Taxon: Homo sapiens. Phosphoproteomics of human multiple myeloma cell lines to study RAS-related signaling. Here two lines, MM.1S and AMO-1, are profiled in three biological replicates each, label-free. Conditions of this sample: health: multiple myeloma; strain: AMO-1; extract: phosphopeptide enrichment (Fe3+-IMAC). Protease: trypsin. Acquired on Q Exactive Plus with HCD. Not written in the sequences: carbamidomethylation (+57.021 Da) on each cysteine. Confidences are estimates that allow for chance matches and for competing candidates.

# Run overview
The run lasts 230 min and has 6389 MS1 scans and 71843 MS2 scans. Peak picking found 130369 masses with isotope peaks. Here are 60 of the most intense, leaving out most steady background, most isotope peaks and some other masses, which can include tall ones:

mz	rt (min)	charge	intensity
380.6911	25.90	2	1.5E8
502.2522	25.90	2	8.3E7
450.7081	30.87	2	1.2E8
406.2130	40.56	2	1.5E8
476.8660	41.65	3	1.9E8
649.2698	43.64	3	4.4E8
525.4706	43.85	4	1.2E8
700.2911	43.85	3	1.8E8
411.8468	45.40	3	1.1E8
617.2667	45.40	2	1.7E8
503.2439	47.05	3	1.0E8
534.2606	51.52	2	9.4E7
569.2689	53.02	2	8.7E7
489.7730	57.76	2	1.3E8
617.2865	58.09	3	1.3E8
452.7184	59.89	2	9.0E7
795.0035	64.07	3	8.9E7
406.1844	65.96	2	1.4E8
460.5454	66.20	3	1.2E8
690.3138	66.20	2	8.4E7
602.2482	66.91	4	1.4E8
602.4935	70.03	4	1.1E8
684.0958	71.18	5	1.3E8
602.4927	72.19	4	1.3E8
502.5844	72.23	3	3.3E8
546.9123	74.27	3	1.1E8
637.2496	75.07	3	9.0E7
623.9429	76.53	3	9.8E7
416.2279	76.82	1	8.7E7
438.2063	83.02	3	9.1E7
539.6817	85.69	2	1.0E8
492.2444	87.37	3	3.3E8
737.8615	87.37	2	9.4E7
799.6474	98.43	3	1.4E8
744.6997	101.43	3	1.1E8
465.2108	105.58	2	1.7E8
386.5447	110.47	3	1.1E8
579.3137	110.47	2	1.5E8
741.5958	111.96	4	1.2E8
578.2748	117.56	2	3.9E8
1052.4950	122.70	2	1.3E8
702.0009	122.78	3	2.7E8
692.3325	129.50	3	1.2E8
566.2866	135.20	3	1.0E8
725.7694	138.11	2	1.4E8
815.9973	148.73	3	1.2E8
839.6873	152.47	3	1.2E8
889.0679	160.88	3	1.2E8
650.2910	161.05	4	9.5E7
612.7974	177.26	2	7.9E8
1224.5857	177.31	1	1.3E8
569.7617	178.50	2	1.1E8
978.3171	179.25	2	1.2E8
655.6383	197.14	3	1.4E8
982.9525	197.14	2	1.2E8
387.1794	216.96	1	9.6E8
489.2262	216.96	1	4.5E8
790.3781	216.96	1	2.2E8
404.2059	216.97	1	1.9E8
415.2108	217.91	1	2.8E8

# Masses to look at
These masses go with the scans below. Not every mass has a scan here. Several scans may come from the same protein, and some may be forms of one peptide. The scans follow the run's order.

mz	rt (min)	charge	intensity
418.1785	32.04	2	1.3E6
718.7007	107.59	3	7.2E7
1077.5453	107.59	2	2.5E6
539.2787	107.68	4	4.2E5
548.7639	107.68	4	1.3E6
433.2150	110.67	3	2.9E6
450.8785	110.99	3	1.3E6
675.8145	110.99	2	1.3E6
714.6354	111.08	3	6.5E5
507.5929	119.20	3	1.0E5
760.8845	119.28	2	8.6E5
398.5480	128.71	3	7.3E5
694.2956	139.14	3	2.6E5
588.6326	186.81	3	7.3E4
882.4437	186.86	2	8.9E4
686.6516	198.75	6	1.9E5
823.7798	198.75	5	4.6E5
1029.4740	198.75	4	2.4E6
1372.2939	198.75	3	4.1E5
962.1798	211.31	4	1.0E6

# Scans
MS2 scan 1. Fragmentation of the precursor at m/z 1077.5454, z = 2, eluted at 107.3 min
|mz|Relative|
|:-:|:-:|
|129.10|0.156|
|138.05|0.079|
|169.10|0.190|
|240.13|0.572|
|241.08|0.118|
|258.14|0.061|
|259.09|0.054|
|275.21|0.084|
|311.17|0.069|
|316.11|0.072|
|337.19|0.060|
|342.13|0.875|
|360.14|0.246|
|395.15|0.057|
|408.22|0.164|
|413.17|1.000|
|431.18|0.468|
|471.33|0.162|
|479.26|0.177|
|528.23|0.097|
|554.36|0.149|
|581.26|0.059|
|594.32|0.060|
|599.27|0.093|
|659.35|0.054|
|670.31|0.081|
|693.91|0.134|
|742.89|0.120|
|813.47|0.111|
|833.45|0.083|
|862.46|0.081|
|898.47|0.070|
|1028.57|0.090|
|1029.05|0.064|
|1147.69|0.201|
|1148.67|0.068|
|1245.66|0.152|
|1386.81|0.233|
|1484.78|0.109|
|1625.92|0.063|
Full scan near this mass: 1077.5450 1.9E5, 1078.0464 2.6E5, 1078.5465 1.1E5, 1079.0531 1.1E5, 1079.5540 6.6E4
Peak labels:
275.21,y2 +KK
471.33,y4 +PV
1245.66,y11
1484.78,y14 +PAA
742.89,y14^2
862.46,y17^2 +PAA
259.09,b2 +[Acetyl]-SE
360.14,b3 +T
431.18,b4 +A
528.23,b5 +P
599.27,b6 +A
670.31,b7 +A
129.10,y1-H2O
554.36,y5-H3PO4
1147.69,y11-H3PO4
1386.81,y14-H3PO4
693.91,y14-H3PO4^2
1625.92,y17-H3PO4
813.47,y17-H3PO4^2
241.08,b2-H2O
342.13,b3-H2O
413.17,b4-H2O
581.26,b6-H2O
1028.57,p-H3PO4^2
169.10,internal AP
240.13,internal APA
258.14,internal EK
311.17,internal APAA
337.19,internal PAAP
408.22,internal PAAPA
479.26,internal PAAPAA
594.32,internal PAPAEK
Top candidate: [Acetyl]-SETAPAAPAAPAPAEKT[Phospho]PVKK
ID confidence: 99%

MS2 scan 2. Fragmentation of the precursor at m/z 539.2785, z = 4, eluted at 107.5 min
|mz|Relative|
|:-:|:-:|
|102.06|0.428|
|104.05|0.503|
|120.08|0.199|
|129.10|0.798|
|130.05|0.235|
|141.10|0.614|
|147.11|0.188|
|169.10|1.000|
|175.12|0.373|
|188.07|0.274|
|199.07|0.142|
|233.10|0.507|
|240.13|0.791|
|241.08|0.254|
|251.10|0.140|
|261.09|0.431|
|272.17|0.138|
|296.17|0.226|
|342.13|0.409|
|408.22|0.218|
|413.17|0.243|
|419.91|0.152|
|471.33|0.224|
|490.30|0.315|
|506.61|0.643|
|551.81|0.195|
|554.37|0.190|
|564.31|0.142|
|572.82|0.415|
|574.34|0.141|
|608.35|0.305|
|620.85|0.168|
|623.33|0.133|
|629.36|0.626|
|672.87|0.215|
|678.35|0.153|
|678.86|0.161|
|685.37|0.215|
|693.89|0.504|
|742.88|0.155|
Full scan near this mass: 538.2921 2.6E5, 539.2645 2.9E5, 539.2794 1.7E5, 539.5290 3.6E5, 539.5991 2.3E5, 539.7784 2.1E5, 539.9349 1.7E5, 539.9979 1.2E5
Peak labels:
147.11,y1 +K
471.33,y4 +PVK
623.33,y11^2
742.88,y14^2 +PAA
130.05,b1 +[Acetyl]-S
129.10,y1-H2O
554.37,y5-H3PO4
490.30,y9-H3PO4^2
574.34,y11-H3PO4^2
685.37,y13-H2O^2
241.08,b2-H2O
342.13,b3-H2O
413.17,b4-H2O
102.06,a1
240.13,internal APA
408.22,internal PAAPA
Top candidate: [Acetyl]-SETAPAAPAAPAPAEKT[Phospho]PVKK
ID confidence: 90%

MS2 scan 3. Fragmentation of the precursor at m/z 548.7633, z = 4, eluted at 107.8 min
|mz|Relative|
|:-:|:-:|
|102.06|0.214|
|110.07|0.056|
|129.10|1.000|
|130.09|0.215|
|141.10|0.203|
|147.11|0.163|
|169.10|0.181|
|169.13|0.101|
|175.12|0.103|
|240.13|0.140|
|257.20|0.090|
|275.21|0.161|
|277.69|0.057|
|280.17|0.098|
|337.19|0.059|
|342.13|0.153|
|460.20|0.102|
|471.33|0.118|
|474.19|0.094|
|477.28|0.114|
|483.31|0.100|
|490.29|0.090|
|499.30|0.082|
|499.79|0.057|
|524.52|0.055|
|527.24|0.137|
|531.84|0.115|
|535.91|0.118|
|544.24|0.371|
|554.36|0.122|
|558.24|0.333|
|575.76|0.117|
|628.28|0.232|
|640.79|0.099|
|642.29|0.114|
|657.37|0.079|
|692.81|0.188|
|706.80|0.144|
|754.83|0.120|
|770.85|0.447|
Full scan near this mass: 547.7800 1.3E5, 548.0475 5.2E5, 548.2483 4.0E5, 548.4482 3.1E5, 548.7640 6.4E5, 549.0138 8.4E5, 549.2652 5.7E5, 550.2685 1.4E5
Peak labels:
147.11,y1 +K
275.21,y2 +K
471.33,y4 +PV
770.85,b16^2
129.10,y1-H2O
130.09,y1-NH3
257.20,y2-H2O
554.36,y5-H3PO4
277.69,y5-H3PO4^2
490.29,y9-H3PO4^2
240.13,internal APA
337.19,internal PAAP
102.06,immonium E
Top candidate: S[Phospho]ETAPAAPAAPAPAEKT[Phospho]PVKK
ID confidence: 55%
Runners-up: SET[Phospho]APAAPAAPAPAEKT[Phospho]PVKK, 30%
Too few site-determining ions to place the modification firmly.

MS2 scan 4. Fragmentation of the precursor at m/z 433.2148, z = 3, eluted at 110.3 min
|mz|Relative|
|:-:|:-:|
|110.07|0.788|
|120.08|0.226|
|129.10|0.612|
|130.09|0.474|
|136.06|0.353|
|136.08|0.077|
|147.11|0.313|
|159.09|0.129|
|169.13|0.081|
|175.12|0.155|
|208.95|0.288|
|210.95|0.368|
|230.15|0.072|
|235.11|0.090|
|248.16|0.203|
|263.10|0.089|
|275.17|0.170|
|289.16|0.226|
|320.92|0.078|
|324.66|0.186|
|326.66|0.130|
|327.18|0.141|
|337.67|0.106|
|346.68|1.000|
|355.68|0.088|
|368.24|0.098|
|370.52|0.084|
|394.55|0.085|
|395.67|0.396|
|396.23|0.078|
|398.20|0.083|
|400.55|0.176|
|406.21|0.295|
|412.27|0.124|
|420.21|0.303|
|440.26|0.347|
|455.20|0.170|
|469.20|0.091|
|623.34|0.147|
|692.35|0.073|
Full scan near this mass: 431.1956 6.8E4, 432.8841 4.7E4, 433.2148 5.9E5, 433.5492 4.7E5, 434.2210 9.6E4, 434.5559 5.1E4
Peak labels:
147.11,y1 +K
248.16,y2 +T
623.34,y5 +DFL
395.67,b6^2
469.20,b7^2 +F
129.10,y1-H2O
130.09,y1-NH3
230.15,y2-H2O
327.18,b3-H3PO4
440.26,b4-H3PO4
289.16,b5-H3PO4^2
692.35,b6-H3PO4
346.68,b6-H3PO4^2
420.21,b7-H3PO4^2
400.55,p-H3PO4^3
235.11,internal DF-CO
263.10,internal DF
110.07,immonium H
120.08,immonium F
Top candidate: RTS[Phospho]IHDFLTK
ID confidence: 60%
Runners-up: RT[Phospho]SIHDFLTK, 35%
Too few site-determining ions to place the modification firmly.

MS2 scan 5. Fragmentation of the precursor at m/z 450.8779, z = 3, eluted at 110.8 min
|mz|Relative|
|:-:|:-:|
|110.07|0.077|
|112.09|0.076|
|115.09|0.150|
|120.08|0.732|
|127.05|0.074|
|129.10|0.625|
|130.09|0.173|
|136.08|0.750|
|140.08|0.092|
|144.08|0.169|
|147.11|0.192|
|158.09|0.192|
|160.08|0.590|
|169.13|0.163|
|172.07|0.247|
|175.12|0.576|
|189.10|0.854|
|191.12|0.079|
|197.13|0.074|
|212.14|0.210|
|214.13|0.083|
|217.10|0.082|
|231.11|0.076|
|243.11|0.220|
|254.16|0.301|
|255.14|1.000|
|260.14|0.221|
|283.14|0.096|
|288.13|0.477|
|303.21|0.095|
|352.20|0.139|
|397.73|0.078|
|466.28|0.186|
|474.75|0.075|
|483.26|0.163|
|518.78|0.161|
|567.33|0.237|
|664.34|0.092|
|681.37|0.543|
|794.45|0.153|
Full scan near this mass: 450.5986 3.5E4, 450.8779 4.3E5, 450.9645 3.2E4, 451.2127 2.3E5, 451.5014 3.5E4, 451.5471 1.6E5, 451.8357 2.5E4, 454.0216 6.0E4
Peak labels:
175.12,y1 +R
303.21,y2 +K
466.28,y3 +Y
567.33,y4 +T
681.37,y5 +N
794.45,y6 +L
397.73,y6^2
483.26,y8^2 +GN
518.78,y9^2 +A
158.09,y1-NH3
664.34,y5-NH3
474.75,y8-NH3^2
217.10,b2-H3PO4
288.13,b3-H3PO4
172.07,internal GN
243.11,internal AGN
112.09,immonium R-NH3
120.08,immonium F
136.08,immonium Y
Top candidate: S[Phospho]FAGNLNTYKR
ID confidence: 99%

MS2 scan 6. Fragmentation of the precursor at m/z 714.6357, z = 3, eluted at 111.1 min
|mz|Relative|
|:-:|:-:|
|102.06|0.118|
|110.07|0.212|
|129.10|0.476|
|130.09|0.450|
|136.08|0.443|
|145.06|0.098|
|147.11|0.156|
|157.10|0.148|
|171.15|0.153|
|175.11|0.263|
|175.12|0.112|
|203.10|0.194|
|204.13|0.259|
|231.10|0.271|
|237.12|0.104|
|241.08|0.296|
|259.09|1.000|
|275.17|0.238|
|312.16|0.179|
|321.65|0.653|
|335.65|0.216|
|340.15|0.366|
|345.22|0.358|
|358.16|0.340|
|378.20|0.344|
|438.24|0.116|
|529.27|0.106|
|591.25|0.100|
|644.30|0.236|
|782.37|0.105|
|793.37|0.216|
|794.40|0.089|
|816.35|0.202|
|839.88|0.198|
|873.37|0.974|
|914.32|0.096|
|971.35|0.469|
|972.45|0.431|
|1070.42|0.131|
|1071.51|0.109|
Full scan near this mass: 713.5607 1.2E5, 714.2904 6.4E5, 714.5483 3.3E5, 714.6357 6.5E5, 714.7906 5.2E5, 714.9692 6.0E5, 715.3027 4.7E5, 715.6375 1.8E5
Peak labels:
147.11,y1 +K
204.13,y2 +G
275.17,y3 +A
438.24,y4 +Y
203.10,b2 +TT
129.10,y1-H2O
130.09,y1-NH3
782.37,y14-H3PO4^2
839.88,y15-H3PO4^2
175.11,a2
102.06,immonium E
136.08,immonium Y
Top candidate: TTYDS[Phospho]AEEENKENLYAGK
ID confidence: 90%

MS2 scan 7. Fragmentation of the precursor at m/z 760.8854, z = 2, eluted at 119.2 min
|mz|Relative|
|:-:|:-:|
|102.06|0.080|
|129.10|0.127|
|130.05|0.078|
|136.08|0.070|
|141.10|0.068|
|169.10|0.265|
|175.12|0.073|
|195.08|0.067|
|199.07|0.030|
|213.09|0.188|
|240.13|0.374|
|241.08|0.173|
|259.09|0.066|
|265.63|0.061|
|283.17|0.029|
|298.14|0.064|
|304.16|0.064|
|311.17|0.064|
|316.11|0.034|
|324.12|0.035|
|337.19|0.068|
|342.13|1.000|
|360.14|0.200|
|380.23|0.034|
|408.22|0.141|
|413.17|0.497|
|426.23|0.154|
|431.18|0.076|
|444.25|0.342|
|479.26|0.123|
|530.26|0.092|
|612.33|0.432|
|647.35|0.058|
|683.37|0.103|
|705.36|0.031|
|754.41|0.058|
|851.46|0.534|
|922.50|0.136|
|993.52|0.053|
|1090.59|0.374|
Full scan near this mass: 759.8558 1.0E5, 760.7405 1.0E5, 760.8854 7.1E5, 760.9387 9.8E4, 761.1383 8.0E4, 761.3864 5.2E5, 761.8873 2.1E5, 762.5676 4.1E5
Relative to scan 1, the neutral mass is about 633.32 Da lighter. The peaks in common include that scan's b2, b3 and b4. Shifted by that mass, divided by the ion's charge: that scan's y11 to 612.33 (y6 here), y14 to 851.46 (y9 here), y14^2 to 426.23 (y9^2 here).
Peak labels:
444.25,y4
612.33,y6 +PA
683.37,y7 +A
754.41,y8 +A
851.46,y9 +P
426.23,y9^2
922.50,y10 +A
993.52,y11 +A
1090.59,y12 +P
130.05,b1 +[Acetyl]-S
259.09,b2 +E
360.14,b3 +T
431.18,b4 +A
129.10,y1-H2O
241.08,b2-H2O
342.13,b3-H2O
413.17,b4-H2O
102.06,a1
141.10,internal AP-CO
169.10,internal AP
240.13,internal APA
298.14,internal PAE
311.17,internal APAA
337.19,internal PAAP
408.22,internal PAAPA
479.26,internal PAAPAA
Top candidate: [Acetyl]-SETAPAAPAAPAPAEK
ID confidence: 99%

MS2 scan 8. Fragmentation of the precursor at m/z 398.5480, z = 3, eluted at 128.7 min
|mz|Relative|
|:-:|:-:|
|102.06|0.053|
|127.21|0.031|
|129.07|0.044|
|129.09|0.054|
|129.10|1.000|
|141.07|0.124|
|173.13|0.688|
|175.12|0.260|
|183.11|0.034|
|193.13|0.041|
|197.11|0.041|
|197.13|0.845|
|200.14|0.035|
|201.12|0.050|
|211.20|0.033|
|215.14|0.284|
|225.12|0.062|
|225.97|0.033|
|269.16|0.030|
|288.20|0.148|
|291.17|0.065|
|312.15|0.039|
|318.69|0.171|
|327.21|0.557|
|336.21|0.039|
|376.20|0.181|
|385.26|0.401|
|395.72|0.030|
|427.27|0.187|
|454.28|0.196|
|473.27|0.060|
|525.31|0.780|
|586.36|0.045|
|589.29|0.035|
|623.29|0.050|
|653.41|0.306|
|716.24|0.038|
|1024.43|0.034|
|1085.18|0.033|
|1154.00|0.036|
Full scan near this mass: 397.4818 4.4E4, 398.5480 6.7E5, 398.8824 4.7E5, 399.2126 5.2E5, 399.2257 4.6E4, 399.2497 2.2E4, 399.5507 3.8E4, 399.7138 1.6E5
Peak labels:
175.12,y1 +R
288.20,y2 +L
385.26,y3 +P
193.13,y3^2
623.29,y5 +AS[Phospho]
312.15,y5^2
376.20,y6^2 +K
454.28,y4-H3PO4
525.31,y5-H3PO4
653.41,y6-H3PO4
327.21,y6-H3PO4^2
427.27,y8-H3PO4^2
225.12,b2-H2O
102.06,a1
215.14,a2
173.13,internal LS-CO
183.11,internal LS-H2O
200.14,internal KA
201.12,internal LS
Top candidate: ELSLKAS[Phospho]PLR
ID confidence: 99%

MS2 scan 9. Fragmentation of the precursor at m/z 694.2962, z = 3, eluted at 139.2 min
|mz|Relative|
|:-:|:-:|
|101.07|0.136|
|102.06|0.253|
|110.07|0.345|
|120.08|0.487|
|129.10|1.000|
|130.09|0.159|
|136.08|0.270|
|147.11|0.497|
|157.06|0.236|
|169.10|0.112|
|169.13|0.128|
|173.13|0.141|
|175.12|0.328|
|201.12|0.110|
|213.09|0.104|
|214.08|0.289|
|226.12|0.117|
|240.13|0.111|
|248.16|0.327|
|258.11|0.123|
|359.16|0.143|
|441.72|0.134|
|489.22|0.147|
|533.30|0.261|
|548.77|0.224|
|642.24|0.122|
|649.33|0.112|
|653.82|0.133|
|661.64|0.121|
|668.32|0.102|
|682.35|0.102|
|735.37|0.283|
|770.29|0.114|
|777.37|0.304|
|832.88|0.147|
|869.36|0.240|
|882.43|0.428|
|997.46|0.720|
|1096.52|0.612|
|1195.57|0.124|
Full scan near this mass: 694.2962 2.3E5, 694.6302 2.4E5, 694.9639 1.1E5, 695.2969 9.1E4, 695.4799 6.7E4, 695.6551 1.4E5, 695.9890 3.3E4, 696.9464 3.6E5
Peak labels:
147.11,y1 +K
248.16,y2 +T
533.30,y4 +RE
735.37,y6 +SD
882.43,y7 +F
441.72,y7^2
997.46,y8 +D
1096.52,y9 +V
548.77,y9^2
777.37,y13^2
129.10,y1-H2O
130.09,y1-NH3
653.82,y11-NH3^2
157.06,b2-H3PO4
214.08,b3-H3PO4
661.64,p-H3PO4^3
258.11,internal EQ
359.16,internal TEQ
101.07,immonium Q
102.06,immonium E
120.08,immonium F
Top candidate: SS[Phospho]GSETEQVVDFSDRETK
ID confidence: 65%
Runners-up: S[Phospho]SGSETEQVVDFSDRETK, 25%; SSGS[Phospho]ETEQVVDFSDRETK, 5%
Too few site-determining ions to place the modification firmly.

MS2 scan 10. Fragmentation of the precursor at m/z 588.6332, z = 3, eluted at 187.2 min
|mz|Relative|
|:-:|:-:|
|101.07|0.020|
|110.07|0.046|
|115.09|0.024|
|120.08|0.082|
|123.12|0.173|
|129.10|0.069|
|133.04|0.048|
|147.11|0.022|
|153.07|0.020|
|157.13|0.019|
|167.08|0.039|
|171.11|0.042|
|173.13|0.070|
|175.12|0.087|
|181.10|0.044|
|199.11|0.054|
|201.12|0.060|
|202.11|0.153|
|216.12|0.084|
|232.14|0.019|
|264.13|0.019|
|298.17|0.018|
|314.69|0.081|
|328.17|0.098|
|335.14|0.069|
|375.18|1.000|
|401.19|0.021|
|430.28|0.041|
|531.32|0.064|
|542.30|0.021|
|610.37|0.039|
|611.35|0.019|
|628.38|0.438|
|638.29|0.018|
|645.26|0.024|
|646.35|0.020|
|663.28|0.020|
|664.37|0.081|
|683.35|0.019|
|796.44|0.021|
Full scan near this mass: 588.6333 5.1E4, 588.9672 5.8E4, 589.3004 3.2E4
Peak labels:
175.12,y1 +R
232.14,y2 +G
430.28,y4 +VV
531.32,y5 +T
628.38,y6 +P
314.69,y6^2
201.12,b2 +TV
663.28,b6
610.37,y6-H2O
611.35,y6-NH3
542.30,y10-H2O^2
645.26,b6-H2O
664.37,b7-H3PO4
173.13,a2
298.17,internal PTV
133.04,immonium C(cam)
Top candidate: TVS[Phospho]PPTVCTIPTVVGR
ID confidence: 90%
Runners-up: TVSPPT[Phospho]VCTIPTVVGR, 5%
Too few site-determining ions to place the modification firmly.

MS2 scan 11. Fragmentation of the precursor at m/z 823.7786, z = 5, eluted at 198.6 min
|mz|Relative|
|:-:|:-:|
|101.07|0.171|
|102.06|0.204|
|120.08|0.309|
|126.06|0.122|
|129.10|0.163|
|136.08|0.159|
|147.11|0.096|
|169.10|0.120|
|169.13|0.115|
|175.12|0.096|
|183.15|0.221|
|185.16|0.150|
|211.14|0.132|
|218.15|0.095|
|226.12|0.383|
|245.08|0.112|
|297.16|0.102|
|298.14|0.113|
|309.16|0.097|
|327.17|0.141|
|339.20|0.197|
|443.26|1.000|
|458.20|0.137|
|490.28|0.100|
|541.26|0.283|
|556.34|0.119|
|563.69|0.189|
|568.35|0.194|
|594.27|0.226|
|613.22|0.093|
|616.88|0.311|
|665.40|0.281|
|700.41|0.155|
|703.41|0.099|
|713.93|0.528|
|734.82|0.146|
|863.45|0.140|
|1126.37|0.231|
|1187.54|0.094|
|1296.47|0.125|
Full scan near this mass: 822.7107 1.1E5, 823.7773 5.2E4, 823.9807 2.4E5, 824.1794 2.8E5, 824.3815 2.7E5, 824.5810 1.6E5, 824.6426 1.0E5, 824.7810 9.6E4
Peak labels:
147.11,y1 +K
218.15,y2 +A
443.26,y4 +PQ
556.34,y5 +I
703.41,y6 +F
863.45,y7 +C
1126.37,b10
563.69,b10^2
613.22,b11^2 +V
1296.47,b12 +A
129.10,y1-H2O
297.16,internal PQA
309.16,internal PQT-H2O
327.17,internal PQT
339.20,internal PIQ
541.26,internal PQTVD
101.07,immonium Q
102.06,immonium E
120.08,immonium F
136.08,immonium Y
Top candidate: ARDS[Phospho]DGAEEDVALTSYGTPIQPQTVDPTQECFIPQAK
ID confidence: 90%

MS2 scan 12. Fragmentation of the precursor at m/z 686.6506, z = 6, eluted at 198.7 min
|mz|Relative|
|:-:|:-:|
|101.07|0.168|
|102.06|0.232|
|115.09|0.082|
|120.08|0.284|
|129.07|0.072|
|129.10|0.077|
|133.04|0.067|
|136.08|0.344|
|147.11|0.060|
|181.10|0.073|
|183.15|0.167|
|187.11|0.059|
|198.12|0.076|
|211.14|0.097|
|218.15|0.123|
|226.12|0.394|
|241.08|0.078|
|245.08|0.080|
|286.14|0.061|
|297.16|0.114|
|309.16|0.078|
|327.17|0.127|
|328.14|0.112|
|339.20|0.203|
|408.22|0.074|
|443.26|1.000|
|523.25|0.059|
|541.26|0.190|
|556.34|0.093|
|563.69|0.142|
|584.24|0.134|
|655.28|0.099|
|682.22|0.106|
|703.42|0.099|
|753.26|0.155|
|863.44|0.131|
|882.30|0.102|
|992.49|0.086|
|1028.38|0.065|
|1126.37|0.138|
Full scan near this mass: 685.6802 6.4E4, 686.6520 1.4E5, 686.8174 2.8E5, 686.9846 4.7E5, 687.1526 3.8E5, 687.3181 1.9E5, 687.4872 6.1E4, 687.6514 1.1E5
Same neutral mass as scan 11, at another charge and at about the same time. The peaks in common include that scan's b10, b10^2, y1, y2, y4, y5, y6 and y7.
Peak labels:
147.11,y1 +K
218.15,y2 +A
443.26,y4 +PQ
556.34,y5 +I
703.42,y6 +F
863.44,y7 +C
992.49,y8 +E
682.22,b6
753.26,b7 +A
882.30,b8 +E
1126.37,b10 +ED
563.69,b10^2
129.10,y1-H2O
584.24,b6-H3PO4
655.28,b7-H3PO4
328.14,b7-H3PO4^2
1028.38,b10-H3PO4
129.07,internal GA
183.15,internal PI-CO
198.12,internal QP-CO
211.14,internal PI
226.12,internal QP
245.08,internal ED
286.14,internal DVA
297.16,internal PQA
309.16,internal PQT-H2O
327.17,internal PQT
339.20,internal PIQ
541.26,internal PQTVD
101.07,immonium Q
102.06,immonium E
120.08,immonium F
133.04,immonium C(cam)
136.08,immonium Y
Top candidate: ARDS[Phospho]DGAEEDVALTSYGTPIQPQTVDPTQECFIPQAK
ID confidence: 90%

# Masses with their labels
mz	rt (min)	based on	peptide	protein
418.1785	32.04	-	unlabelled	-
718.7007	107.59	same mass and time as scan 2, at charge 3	[Acetyl]-SETAPAAPAAPAPAEKT[Phospho]PVKK	H1-4
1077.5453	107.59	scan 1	[Acetyl]-SETAPAAPAAPAPAEKT[Phospho]PVKK	H1-4
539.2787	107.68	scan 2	[Acetyl]-SETAPAAPAAPAPAEKT[Phospho]PVKK	H1-4
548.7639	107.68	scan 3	S[Phospho]ETAPAAPAAPAPAEKT[Phospho]PVKK (site uncertain)	H1-4
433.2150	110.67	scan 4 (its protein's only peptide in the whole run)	RTS[Phospho]IHDFLTK (site uncertain)	CCDC88A (rests on one peptide)
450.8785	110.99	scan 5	S[Phospho]FAGNLNTYKR	PFKP
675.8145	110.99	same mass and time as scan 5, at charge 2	S[Phospho]FAGNLNTYKR	PFKP
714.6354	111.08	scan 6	TTYDS[Phospho]AEEENKENLYAGK	CLSPN
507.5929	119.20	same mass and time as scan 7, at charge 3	[Acetyl]-SETAPAAPAAPAPAEK	H1-4
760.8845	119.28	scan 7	[Acetyl]-SETAPAAPAAPAPAEK	H1-4
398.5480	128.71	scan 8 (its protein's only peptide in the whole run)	ELSLKAS[Phospho]PLR	METTL16 (rests on one peptide)
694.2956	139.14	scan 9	SS[Phospho]GSETEQVVDFSDRETK (site uncertain)	KAT7
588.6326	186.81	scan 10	TVS[Phospho]PPTVCTIPTVVGR (site uncertain)	PAPOLG
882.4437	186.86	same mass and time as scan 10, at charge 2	TVS[Phospho]PPTVCTIPTVVGR (site uncertain)	PAPOLG
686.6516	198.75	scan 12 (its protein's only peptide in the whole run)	ARDS[Phospho]DGAEEDVALTSYGTPIQPQTVDPTQECFIPQAK	GPRC5D (rests on one peptide)
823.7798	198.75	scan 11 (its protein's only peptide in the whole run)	ARDS[Phospho]DGAEEDVALTSYGTPIQPQTVDPTQECFIPQAK	GPRC5D (rests on one peptide)
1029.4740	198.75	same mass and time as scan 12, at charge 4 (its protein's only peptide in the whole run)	ARDS[Phospho]DGAEEDVALTSYGTPIQPQTVDPTQECFIPQAK	GPRC5D (rests on one peptide)
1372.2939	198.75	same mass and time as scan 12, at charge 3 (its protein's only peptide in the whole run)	ARDS[Phospho]DGAEEDVALTSYGTPIQPQTVDPTQECFIPQAK	GPRC5D (rests on one peptide)
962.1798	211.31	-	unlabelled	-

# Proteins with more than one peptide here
- Scans 1, 2, 3 and 7: 2 peptides of Histone H1.4 (H1-4, P10412). These scans cover residues 2-22 of its 219 residues.